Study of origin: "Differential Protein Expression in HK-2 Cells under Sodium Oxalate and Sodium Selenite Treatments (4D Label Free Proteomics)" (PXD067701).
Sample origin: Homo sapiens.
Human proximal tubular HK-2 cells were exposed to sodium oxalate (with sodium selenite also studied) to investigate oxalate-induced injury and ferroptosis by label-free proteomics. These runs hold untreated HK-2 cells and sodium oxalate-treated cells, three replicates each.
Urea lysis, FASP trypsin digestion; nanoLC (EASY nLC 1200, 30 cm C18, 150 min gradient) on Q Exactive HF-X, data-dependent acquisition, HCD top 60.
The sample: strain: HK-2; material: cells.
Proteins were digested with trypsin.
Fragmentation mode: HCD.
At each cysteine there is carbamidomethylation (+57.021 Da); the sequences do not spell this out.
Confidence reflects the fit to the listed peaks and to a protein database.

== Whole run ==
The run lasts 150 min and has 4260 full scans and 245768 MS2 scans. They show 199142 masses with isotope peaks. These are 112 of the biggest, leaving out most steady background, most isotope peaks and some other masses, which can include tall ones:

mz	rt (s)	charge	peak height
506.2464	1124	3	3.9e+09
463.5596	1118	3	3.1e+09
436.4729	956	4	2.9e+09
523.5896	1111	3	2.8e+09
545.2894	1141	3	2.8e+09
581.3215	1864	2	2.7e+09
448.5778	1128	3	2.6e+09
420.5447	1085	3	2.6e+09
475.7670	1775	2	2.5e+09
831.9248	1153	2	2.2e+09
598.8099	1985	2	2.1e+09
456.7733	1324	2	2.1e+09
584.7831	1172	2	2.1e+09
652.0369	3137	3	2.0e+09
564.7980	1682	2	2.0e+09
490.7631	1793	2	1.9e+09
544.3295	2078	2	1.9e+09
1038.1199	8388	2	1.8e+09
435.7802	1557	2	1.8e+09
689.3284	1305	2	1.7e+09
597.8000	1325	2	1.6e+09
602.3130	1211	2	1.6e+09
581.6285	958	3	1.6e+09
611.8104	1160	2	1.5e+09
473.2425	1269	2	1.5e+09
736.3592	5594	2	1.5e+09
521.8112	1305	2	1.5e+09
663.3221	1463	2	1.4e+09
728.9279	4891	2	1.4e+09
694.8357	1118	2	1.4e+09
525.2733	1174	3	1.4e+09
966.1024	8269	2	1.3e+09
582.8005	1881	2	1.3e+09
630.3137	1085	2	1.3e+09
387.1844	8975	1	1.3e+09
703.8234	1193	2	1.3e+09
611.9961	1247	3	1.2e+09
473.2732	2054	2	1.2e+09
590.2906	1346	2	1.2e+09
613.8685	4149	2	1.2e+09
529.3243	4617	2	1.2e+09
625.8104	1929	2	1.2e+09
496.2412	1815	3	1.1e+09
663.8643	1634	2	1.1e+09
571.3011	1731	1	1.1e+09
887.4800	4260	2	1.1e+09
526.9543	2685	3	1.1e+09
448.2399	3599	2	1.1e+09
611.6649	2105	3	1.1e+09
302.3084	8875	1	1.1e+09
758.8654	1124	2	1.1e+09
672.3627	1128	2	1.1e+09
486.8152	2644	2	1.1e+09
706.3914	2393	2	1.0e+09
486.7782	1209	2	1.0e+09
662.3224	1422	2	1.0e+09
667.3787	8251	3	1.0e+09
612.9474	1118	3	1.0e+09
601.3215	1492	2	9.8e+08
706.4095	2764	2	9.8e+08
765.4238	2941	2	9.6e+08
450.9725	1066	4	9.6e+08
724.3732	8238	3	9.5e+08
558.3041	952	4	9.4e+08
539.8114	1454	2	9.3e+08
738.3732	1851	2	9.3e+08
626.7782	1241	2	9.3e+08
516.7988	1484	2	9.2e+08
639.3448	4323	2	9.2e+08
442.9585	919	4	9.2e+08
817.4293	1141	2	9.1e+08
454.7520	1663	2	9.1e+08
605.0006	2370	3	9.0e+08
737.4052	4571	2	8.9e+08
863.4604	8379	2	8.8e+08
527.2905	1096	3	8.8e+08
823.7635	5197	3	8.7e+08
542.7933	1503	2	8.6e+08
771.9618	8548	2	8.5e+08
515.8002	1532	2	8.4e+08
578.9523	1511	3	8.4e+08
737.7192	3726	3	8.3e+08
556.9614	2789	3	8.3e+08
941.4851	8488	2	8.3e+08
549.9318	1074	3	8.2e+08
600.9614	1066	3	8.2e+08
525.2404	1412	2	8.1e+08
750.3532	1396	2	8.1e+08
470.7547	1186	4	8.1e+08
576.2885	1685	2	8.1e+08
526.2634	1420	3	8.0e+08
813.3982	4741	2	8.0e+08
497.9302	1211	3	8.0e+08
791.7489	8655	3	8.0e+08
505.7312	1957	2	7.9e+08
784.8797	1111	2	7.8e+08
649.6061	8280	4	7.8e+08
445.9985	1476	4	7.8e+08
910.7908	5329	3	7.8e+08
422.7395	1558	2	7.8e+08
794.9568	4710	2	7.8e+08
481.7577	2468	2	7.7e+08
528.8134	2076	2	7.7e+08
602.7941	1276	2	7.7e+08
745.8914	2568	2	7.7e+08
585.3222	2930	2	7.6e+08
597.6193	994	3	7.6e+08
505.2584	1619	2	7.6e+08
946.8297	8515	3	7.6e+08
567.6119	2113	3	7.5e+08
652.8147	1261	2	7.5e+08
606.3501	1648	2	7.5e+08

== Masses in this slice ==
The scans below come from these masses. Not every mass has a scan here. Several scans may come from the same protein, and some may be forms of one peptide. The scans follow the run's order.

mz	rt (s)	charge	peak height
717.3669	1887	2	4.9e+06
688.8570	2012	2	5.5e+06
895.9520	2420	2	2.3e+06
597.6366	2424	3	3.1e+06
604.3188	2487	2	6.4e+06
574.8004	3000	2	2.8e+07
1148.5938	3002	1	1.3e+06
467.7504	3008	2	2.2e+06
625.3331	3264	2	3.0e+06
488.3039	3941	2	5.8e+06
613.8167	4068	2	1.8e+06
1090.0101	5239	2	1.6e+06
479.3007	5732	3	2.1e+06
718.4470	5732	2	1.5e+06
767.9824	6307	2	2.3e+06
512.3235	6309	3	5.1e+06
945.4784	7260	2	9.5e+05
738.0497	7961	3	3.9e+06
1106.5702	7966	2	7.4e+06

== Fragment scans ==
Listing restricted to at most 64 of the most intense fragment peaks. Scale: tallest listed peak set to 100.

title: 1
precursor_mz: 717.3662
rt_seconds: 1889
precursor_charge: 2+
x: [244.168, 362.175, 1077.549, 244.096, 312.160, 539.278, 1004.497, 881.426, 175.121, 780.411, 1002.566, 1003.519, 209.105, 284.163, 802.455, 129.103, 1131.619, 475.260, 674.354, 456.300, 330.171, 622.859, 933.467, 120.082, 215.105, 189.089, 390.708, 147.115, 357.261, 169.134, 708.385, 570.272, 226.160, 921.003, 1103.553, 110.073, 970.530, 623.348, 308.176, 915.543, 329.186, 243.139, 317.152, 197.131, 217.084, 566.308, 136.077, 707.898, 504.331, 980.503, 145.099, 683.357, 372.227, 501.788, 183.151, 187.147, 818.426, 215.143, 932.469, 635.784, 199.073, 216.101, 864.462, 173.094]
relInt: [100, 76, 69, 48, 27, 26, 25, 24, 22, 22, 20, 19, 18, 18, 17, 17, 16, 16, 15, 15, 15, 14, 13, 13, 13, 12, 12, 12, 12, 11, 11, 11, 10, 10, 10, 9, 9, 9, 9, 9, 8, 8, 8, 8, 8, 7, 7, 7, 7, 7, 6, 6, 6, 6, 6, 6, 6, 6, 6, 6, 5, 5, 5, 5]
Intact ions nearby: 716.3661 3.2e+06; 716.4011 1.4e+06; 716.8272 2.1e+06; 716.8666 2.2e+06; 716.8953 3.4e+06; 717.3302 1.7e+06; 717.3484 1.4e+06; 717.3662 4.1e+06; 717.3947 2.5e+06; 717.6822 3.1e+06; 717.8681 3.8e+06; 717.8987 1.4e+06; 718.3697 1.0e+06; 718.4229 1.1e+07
Leading candidate: GDALPVSCTISASR
Certainty: 75%
Competing matches: -
Source protein: CD166 antigen (ALCAM, Q13740), if the peptide is right
Fragment matches: y1 (175.121); y8 (881.426); y9 (980.503); y10 (1077.549); y10^2 (539.278); b3 (244.096); a3 (216.101)

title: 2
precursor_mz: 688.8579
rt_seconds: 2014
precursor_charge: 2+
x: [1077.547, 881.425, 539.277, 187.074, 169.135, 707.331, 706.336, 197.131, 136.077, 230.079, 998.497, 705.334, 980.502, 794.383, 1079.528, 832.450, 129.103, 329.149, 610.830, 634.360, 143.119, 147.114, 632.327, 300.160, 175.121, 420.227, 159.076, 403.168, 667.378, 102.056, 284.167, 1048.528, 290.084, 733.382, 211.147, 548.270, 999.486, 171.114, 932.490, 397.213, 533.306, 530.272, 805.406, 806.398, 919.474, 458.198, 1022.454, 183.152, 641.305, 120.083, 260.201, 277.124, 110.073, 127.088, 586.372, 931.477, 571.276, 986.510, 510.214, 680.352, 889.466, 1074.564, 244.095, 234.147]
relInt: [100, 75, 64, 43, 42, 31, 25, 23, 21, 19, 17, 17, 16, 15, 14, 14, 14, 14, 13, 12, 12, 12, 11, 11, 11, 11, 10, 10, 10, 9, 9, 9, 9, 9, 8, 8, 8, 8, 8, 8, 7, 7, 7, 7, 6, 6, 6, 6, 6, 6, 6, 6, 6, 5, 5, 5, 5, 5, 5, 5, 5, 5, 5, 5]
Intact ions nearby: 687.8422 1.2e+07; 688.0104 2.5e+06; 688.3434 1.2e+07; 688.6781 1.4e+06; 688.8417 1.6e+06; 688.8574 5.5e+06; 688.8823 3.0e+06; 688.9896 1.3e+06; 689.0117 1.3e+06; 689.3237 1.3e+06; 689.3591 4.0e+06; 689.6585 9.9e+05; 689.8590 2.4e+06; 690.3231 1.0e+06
Leading candidate: DALPVSCTISASR
Certainty: 99%
Competing matches: -
Source protein: CD166 antigen (ALCAM, Q13740)
Fragment matches: y1 (175.121); y4 (420.227); y5 (533.306); y6 (634.360); y7 (794.383); y8 (881.425); y9 (980.502); y10 (1077.547); y10^2 (539.277); b2 (187.074); b3 (300.160); b4 (397.213); y10-H2O^2 (530.272); a2 (159.076); PV-CO internal (169.135); LP-CO internal (183.152); PV internal (197.131); LP internal (211.147)

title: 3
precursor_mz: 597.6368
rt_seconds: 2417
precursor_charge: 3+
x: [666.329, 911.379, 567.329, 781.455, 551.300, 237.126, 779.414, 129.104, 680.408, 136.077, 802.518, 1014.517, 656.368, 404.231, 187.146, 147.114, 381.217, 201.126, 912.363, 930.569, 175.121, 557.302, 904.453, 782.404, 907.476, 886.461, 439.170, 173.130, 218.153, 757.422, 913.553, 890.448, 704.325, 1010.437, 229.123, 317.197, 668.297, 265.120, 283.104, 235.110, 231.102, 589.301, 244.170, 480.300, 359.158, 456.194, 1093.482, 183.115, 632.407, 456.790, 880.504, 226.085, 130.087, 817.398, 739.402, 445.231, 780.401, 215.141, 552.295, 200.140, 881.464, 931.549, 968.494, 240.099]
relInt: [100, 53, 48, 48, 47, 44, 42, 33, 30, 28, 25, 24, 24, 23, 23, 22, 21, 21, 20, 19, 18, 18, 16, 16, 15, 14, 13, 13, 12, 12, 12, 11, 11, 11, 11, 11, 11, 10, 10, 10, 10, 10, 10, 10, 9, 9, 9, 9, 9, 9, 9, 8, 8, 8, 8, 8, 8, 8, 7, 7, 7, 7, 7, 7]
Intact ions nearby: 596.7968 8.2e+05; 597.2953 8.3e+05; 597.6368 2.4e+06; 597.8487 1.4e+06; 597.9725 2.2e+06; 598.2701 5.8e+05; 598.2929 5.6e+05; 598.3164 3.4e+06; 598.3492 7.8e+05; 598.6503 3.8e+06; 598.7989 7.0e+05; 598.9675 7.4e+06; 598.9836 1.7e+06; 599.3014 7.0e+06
Leading candidate: DWHQTGGEVTISVYAK
Certainty: 90%
Competing matches: -
Source protein: Cysteine and histidine-rich domain-containing protein 1 (CHORDC1, Q9UHD1)
Fragment matches: y1 (147.114); y2 (218.153); y3 (381.217); y5 (567.329); y6 (680.408); y7 (781.455); y8 (880.504); b3 (439.170); b5 (668.297); b8 (911.379); b8^2 (456.194); b9 (1010.437); y1-H2O (129.104); y1-NH3 (130.087); y2-H2O (200.140); y2-NH3 (201.126); b10-H2O (1093.482); imm Y (136.077)

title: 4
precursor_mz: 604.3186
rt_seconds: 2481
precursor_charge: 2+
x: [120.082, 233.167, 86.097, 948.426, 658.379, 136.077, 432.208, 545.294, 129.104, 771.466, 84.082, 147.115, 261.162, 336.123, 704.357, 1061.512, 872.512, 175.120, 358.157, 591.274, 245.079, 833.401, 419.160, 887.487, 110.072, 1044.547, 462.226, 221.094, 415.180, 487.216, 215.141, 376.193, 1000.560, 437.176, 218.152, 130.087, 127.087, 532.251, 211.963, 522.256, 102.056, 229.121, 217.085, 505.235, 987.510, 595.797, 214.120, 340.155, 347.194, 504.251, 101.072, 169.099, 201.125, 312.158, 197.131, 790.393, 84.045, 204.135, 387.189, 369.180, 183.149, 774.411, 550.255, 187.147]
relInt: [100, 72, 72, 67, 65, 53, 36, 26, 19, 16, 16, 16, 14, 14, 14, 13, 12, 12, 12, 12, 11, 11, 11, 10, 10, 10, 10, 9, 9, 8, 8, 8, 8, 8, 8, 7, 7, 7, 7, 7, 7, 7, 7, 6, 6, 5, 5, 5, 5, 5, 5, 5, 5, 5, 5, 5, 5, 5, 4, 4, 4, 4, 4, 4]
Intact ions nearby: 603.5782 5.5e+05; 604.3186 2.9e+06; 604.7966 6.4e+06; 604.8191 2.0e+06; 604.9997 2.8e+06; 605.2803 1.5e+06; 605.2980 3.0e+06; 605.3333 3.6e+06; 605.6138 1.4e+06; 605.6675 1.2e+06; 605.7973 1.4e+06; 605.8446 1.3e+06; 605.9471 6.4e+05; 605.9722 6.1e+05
Leading candidate: YGDTIIIPCR
Certainty: 99%
Competing matches: -
Source protein: CD166 antigen (ALCAM, Q13740)
Fragment matches: y1 (175.120); y3 (432.208); y4 (545.294); y5 (658.379); y6 (771.466); y7 (872.512); y9 (1044.547); b2 (221.094); b3 (336.123); b4 (437.176); b5 (550.255); y3-NH3 (415.180); b4-H2O (419.160); b5-H2O (532.251); precursor-NH3^2 (595.797); GDTI internal (387.189); imm L/I (86.097); imm Y (136.077)

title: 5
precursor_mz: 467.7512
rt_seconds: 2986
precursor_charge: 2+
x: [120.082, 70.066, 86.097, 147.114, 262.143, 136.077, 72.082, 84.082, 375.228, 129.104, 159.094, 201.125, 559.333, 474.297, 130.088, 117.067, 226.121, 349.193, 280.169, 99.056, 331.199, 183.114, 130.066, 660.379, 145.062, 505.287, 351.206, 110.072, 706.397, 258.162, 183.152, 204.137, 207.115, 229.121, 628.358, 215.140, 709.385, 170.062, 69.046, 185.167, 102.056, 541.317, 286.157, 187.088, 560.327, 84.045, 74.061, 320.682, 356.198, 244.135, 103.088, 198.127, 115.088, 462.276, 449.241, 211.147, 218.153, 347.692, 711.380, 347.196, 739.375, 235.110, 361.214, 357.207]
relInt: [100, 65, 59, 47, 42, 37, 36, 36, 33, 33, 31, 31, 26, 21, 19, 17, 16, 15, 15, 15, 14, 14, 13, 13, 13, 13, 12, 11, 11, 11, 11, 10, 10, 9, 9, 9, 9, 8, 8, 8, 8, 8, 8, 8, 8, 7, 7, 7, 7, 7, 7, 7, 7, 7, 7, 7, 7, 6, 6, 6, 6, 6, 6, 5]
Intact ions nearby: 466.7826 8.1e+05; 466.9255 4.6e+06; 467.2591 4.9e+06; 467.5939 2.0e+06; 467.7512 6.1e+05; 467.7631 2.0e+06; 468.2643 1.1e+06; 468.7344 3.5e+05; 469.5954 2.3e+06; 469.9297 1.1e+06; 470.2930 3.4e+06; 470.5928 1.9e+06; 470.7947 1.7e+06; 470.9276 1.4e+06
Leading candidate: unassigned

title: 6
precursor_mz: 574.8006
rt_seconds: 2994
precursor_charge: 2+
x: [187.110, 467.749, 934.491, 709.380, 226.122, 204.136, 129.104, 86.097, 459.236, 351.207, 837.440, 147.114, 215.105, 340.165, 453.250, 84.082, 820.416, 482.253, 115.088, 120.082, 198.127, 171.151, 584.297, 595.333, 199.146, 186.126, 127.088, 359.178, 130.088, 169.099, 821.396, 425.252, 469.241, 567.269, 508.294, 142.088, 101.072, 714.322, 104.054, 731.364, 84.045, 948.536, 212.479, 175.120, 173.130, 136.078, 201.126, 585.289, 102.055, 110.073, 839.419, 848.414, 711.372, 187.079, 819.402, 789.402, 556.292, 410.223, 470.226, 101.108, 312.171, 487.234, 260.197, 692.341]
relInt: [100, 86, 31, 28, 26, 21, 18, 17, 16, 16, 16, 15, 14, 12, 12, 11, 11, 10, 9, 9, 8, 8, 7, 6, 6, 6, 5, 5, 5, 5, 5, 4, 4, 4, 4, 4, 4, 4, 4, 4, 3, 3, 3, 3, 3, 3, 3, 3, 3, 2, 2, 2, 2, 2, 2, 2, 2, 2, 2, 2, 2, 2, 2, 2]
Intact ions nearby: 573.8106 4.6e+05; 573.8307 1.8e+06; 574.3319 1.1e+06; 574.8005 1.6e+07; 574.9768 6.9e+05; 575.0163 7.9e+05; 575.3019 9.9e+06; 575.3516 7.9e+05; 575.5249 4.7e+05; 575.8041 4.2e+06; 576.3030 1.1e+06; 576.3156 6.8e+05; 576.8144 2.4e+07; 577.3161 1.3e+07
Leading candidate: DVPQNLMFGK
Certainty: 99%
Competing matches: -
Source protein: CD166 antigen (ALCAM, Q13740)
Fragment matches: y1 (147.114); y2 (204.136); y3 (351.207); y4 (482.253); y5 (595.333); y6 (709.380); y7 (837.440); y8 (934.491); y8^2 (467.749); b2 (215.105); y1-H2O (129.104); y1-NH3 (130.088); y2-H2O (186.126); y7-NH3 (820.416); y8-NH3^2 (459.236); a2 (187.110); PQ-CO internal (198.127); PQ internal (226.122); PQN internal (340.165); NLM internal (359.178); PQNL internal (453.250); PQNLMF internal (731.364); imm Q-NH3 (84.045); imm K-NH3 (84.082); imm L/I (86.097); imm Q (101.072); imm K (101.108); imm M (104.054); imm F (120.082)

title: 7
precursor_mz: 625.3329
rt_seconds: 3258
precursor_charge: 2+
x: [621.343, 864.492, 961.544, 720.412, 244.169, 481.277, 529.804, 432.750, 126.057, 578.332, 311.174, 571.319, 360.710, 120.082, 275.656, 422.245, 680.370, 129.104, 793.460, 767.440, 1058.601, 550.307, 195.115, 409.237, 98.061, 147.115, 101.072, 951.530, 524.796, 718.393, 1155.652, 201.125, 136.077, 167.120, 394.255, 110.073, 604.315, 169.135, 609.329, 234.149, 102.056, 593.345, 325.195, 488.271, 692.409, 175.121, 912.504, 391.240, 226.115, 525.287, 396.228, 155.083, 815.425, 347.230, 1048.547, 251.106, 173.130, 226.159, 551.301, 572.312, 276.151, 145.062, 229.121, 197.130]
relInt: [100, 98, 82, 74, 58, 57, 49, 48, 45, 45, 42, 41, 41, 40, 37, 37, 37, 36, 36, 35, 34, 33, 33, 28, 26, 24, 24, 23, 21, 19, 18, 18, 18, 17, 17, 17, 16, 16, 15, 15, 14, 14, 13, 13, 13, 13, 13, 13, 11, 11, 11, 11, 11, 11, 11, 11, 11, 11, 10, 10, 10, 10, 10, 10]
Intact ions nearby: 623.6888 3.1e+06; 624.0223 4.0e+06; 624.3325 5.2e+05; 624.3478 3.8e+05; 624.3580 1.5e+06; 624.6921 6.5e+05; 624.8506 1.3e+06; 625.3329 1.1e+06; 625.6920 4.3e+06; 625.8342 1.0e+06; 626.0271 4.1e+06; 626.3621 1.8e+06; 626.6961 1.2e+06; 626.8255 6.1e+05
Leading candidate: SGGPSALAFDLSK
Certainty: 99%
Competing matches: -
Source protein: Protein PAXX (PAXX, Q9BUH6)
Fragment matches: y1 (147.115); y2 (234.149); y3 (347.230); y5 (609.329); y6 (680.370); y7 (793.460); y8 (864.492); y8^2 (432.750); y9 (951.530); y10^2 (524.796); b2 (145.062); y1-H2O (129.104); imm F (120.082)

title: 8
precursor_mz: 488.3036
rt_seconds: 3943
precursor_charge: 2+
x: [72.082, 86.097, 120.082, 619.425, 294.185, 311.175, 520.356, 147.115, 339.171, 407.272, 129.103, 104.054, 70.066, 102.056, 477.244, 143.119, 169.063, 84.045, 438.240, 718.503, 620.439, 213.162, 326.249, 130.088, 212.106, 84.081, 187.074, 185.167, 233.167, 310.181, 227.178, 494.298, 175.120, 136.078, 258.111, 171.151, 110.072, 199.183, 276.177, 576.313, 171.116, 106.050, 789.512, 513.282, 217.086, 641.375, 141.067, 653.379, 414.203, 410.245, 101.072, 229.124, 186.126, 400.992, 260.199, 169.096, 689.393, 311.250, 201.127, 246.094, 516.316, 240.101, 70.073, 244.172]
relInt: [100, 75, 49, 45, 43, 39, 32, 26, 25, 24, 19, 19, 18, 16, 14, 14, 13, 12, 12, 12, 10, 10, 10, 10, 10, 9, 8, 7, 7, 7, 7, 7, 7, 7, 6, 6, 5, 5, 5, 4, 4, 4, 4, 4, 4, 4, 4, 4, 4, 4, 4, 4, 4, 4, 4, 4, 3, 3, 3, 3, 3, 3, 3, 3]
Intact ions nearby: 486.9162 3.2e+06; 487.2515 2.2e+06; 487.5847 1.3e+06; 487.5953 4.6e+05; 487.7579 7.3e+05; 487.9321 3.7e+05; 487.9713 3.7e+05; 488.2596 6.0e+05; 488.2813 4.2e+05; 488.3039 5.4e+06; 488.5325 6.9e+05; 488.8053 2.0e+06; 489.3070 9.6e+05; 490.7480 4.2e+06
Leading candidate: EGAVVIIFK
Certainty: 99%
Competing matches: -
Source protein: CD166 antigen (ALCAM, Q13740)
Fragment matches: y1 (147.115); y2 (294.185); y3 (407.272); y4 (520.356); y5 (619.425); b2 (187.074); b3 (258.111); y1-H2O (129.103); y1-NH3 (130.088); b2-H2O (169.063); b3-H2O (240.101); b4-H2O (339.171); b5-H2O (438.240); a1 (102.056); AV-CO internal (143.119); AV internal (171.116); VI-CO internal (185.167); II-CO internal (199.183); VI internal (213.162); II internal (227.178); VII internal (326.249); imm V (72.082); imm E-H2O (84.045); imm K-NH3 (84.081); imm L/I (86.097); imm F (120.082)

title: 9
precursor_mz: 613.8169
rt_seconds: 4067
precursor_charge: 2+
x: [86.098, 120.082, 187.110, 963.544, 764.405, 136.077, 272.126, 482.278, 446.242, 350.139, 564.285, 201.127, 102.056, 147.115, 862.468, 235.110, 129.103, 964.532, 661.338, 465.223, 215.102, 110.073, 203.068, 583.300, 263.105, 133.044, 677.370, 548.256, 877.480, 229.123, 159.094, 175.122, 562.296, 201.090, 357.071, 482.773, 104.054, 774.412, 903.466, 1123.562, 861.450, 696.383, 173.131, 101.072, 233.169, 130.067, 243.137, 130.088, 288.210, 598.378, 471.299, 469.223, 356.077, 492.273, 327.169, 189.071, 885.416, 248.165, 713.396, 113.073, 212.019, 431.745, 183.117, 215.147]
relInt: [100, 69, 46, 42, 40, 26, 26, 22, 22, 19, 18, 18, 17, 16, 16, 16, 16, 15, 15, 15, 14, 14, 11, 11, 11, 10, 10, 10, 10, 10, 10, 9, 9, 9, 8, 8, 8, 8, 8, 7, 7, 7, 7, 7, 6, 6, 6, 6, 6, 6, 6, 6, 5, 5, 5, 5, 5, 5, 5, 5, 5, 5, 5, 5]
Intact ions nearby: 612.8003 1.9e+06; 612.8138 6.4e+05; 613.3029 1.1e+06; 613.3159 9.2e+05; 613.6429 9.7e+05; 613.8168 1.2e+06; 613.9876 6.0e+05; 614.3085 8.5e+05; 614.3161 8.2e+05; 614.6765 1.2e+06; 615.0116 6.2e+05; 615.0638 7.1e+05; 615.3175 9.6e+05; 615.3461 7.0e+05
Leading candidate: SDFLSIVGCTK
Certainty: 99%
Competing matches: -
Source protein: Cysteine and histidine-rich domain-containing protein 1 (CHORDC1, Q9UHD1)
Fragment matches: y1 (147.115); y2 (248.165); y4 (465.223); y5 (564.285); y6 (677.370); y7 (764.405); y8 (877.480); b2 (203.068); b3 (350.139); y1-H2O (129.103); y1-NH3 (130.088); imm L/I (86.098); imm F (120.082); imm C(cam) (133.044)

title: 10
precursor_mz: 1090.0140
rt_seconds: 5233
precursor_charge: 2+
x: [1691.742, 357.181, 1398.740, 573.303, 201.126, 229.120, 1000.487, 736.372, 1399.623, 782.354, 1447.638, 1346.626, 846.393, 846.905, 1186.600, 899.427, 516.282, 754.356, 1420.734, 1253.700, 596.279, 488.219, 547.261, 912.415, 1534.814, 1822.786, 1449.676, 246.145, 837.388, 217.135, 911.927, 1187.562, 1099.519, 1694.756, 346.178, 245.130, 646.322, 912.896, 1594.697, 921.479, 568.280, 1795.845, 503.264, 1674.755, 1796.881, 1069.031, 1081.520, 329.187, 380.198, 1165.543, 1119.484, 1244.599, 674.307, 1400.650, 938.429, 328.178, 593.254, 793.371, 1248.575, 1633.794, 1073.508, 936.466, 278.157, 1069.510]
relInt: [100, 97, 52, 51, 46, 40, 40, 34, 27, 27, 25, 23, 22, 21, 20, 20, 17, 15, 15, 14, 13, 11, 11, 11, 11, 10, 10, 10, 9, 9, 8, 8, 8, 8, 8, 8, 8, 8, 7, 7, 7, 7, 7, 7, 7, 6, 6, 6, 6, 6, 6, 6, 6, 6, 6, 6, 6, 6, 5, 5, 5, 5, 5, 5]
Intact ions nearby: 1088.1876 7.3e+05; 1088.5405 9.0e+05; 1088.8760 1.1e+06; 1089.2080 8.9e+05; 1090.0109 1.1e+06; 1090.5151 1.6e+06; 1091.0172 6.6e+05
Leading candidate: DIQMPFTCSVTYYGPSGQK
Certainty: 99%
Competing matches: -
Source protein: CD166 antigen (ALCAM, Q13740)
Fragment matches: y5 (516.282); y6 (573.303); y7 (736.372); y8 (899.427); y9 (1000.487); y11 (1186.600); y12 (1346.626); y13 (1447.638); y14 (1594.697); y15 (1691.742); y15^2 (846.393); y16 (1822.786); y16^2 (911.927); b2 (229.120); b3 (357.181); b4 (488.219); y10-H2O (1081.520); y15-NH3 (1674.755); y15-H2O^2 (837.388); a2 (201.126); a3 (329.187); PF-CO internal (217.135); PF internal (245.130); PFT internal (346.178)

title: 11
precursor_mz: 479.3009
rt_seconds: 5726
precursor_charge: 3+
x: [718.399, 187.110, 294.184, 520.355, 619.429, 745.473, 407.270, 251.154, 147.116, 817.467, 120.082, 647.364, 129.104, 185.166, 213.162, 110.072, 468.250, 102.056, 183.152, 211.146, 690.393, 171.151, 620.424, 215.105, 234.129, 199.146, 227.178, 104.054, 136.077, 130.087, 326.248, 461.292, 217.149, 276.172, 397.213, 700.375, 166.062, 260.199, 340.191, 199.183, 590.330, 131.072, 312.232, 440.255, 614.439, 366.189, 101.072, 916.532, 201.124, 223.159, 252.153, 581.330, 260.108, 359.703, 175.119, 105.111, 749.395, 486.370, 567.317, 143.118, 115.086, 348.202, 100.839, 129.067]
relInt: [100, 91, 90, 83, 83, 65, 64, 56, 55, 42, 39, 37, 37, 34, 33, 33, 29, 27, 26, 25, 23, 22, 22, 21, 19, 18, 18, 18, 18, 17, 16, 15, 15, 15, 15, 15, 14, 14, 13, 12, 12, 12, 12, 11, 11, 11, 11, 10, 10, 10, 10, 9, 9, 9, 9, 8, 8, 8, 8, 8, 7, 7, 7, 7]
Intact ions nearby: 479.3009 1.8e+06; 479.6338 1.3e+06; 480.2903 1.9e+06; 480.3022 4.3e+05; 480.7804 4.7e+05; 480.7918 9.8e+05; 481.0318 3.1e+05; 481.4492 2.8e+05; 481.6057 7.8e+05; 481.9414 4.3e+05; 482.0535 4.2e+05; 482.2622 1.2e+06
Relative to scan 8, the neutral mass is about 460.29 Da heavier. The peaks in common include that scan's y1, y2, y3, y4 and y5. Shifted by that mass: that scan's b2 to 647.364 (b6 here), b3 to 718.399 (b7 here).
Leading candidate: LHPLEGAVVIIFK
Certainty: 99%
Competing matches: -
Source protein: CD166 antigen (ALCAM, Q13740)
Fragment matches: y1 (147.116); y2 (294.184); y3 (407.270); y4 (520.355); y5 (619.429); b2 (251.154); b3 (348.202); b4 (461.292); b5 (590.330); b6 (647.364); b7 (718.399); b7^2 (359.703); b8 (817.467); b9 (916.532); y1-H2O (129.104); y1-NH3 (130.087); y2-H2O (276.172); b7-H2O (700.375); a2 (223.159); GA-CO internal (101.072); GA internal (129.067); VV-CO internal (171.151); PL-CO internal (183.152); VI-CO internal (185.166); VV internal (199.146); II-CO internal (199.183); PL internal (211.146); VI internal (213.162); II internal (227.178); VVI internal (312.232); VII internal (326.248); PLE internal (340.191); PLEG internal (397.213); PLEGA internal (468.250); PLEGAV internal (567.317); imm E (102.056); imm H (110.072); imm F (120.082)

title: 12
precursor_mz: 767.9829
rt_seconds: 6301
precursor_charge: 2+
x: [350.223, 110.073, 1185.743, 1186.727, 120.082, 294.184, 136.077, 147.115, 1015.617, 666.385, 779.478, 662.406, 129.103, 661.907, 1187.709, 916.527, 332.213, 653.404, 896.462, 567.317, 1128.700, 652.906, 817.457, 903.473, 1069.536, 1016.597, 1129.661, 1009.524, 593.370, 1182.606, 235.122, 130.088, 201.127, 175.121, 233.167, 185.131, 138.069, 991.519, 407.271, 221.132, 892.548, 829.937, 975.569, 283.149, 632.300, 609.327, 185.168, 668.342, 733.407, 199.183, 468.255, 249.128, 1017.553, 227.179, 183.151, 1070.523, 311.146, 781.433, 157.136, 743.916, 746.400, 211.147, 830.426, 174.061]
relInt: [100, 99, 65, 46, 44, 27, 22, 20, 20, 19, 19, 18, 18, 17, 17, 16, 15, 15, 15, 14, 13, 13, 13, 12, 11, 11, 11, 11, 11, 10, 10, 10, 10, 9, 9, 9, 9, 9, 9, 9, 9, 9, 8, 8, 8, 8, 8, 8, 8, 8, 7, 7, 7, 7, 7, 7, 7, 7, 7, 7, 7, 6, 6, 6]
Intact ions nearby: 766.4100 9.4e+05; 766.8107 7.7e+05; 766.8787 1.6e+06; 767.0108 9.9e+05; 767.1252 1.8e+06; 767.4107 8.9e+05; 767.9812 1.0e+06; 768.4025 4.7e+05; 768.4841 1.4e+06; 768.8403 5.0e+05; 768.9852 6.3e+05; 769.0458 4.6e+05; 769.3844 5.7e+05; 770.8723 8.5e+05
Relative to scan 11, this peptide measures about 99.07 Da heavier. Shared peaks include scan 11's y1, y2 and y3. Moved by the same mass: scan 11's b2 to 350.223 (b3 here), b7 to 817.457 (b8 here), b8 to 916.527 (b9 here), b9 to 1015.617 (b10 here).
Leading candidate: VLHPLEGAVVIIFK
Certainty: 99%
Competing matches: -
Source protein: CD166 antigen (ALCAM, Q13740)
Fragment matches: y1 (147.115); y2 (294.184); y3 (407.271); y11 (1185.743); y11^2 (593.370); y12^2 (661.907); b3 (350.223); b8 (817.457); b9 (916.527); b10 (1015.617); b11 (1128.700); y1-H2O (129.103); y1-NH3 (130.088); y12-H2O^2 (652.906); b3-H2O (332.213); a2 (185.168); PL-CO internal (183.151); II-CO internal (199.183); PL internal (211.147); II internal (227.179); HP internal (235.122); PLEGAV internal (567.317); imm H (110.073); imm F (120.082); y12-H2O^2 iso1 (653.404); y12^2 iso1 (662.406)

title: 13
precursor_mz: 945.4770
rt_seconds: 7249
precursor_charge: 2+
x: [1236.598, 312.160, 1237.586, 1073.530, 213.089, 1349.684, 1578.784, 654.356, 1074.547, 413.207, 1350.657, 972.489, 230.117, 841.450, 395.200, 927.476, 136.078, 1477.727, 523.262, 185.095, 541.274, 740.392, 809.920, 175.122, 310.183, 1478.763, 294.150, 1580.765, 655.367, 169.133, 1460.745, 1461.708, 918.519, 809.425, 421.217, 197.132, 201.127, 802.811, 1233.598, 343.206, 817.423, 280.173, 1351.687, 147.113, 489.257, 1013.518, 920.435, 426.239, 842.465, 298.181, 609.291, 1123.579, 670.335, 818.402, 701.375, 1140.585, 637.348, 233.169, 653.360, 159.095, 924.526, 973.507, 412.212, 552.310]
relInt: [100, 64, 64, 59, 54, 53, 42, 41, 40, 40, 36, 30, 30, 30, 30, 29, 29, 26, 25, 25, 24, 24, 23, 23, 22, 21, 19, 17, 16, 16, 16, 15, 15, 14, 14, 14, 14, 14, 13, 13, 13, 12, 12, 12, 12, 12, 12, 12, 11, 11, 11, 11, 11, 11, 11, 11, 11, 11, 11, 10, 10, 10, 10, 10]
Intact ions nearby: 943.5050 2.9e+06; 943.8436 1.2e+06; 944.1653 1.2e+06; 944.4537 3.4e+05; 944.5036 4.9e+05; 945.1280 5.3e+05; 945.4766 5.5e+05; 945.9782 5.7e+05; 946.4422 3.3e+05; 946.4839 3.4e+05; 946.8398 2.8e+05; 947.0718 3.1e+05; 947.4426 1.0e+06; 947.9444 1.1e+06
Leading candidate: DPVTQLYTMTSTLEYK
Certainty: 99%
Competing matches: -
Source protein: CD166 antigen (ALCAM, Q13740)
Fragment matches: y1 (147.113); y2 (310.183); y4 (552.310); y5 (653.360); y6 (740.392); y7 (841.450); y8 (972.489); y9 (1073.530); y10 (1236.598); y11 (1349.684); y12 (1477.727); y13 (1578.784); b2 (213.089); b3 (312.160); b4 (413.207); b5 (541.274); b6 (654.356); b7 (817.423); b11 (1237.586); b14 (1580.765); y3-H2O (421.217); y12-NH3 (1460.745); b3-H2O (294.150); b4-H2O (395.200); b5-H2O (523.262); a2 (185.095); PV internal (197.132); VT internal (201.127); TQ internal (230.117); PVT internal (298.181); PVTQ internal (426.239); imm Y (136.078)

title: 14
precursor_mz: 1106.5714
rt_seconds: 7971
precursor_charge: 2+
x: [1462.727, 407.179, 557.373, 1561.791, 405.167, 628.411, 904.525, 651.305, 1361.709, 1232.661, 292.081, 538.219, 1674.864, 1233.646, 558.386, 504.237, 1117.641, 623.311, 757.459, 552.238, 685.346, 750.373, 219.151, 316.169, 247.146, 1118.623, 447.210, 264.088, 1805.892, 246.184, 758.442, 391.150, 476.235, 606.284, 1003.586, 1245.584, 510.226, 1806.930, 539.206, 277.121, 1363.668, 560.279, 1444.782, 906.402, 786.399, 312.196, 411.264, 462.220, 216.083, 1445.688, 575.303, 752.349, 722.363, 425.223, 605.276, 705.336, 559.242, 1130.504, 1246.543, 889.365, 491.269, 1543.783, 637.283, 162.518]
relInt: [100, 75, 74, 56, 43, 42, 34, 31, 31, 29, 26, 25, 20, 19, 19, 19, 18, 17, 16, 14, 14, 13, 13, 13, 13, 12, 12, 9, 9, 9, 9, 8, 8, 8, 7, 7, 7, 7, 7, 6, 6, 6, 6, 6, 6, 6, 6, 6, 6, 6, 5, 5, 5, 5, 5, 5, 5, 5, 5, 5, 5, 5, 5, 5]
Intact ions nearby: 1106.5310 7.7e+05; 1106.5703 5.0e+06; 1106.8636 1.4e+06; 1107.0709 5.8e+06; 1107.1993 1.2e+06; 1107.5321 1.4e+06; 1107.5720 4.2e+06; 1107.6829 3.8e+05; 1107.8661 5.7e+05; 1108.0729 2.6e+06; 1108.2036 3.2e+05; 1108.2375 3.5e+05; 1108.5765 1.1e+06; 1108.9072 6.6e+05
Leading candidate: FVCMLVTEDNVFEAPTIVK
Certainty: 99%
Competing matches: -
Source protein: CD166 antigen (ALCAM, Q13740)
Fragment matches: y2 (246.184); y5 (557.373); y6 (628.411); y7 (757.459); y8 (904.525); y9 (1003.586); y10 (1117.641); y11 (1232.661); y12 (1361.709); y13 (1462.727); b2 (247.146); b3 (407.179); b4 (538.219); b5 (651.305); b6 (750.373); a2 (219.151); a4 (510.226); a5 (623.311); CM-CO internal (264.088); FE internal (277.121); CM internal (292.081); PTI internal (312.196); VCM internal (391.150); CML internal (405.167); PTIV internal (411.264); VCML internal (504.237)

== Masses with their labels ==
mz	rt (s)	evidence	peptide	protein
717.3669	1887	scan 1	GDALPVSCTISASR (uncertain)	ALCAM, if the peptide is right
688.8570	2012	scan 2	DALPVSCTISASR	ALCAM
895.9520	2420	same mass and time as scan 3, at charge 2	DWHQTGGEVTISVYAK	CHORDC1
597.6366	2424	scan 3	DWHQTGGEVTISVYAK	CHORDC1
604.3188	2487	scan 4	YGDTIIIPCR	ALCAM
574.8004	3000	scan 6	DVPQNLMFGK	ALCAM
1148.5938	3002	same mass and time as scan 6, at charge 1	DVPQNLMFGK	ALCAM
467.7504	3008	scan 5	unknown	-
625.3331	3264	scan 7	SGGPSALAFDLSK	PAXX
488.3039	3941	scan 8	EGAVVIIFK	ALCAM
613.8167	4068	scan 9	SDFLSIVGCTK	CHORDC1
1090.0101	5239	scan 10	DIQMPFTCSVTYYGPSGQK	ALCAM
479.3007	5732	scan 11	LHPLEGAVVIIFK	ALCAM
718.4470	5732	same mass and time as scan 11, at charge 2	LHPLEGAVVIIFK	ALCAM
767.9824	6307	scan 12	VLHPLEGAVVIIFK	ALCAM
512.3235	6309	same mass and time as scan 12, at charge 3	VLHPLEGAVVIIFK	ALCAM
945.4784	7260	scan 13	DPVTQLYTMTSTLEYK	ALCAM
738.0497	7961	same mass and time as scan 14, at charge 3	FVCMLVTEDNVFEAPTIVK	ALCAM
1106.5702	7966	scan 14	FVCMLVTEDNVFEAPTIVK	ALCAM

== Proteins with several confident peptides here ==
- Scans 2, 4, 6, 8, 10, 11, 12, 13 and 14: 9 peptides of CD166 antigen (ALCAM, Q13740). These scans cover residues 35-44, 46-55, 111-129, 176-189, 193-208, 213-231 and 348-360 of its 583 residues. Scan 1 may belong here too.
- Scans 3 and 9: 2 peptides of Cysteine and histidine-rich domain-containing protein 1 (CHORDC1, Q9UHD1). These scans cover residues 51-61 and 233-248 of its 332 residues.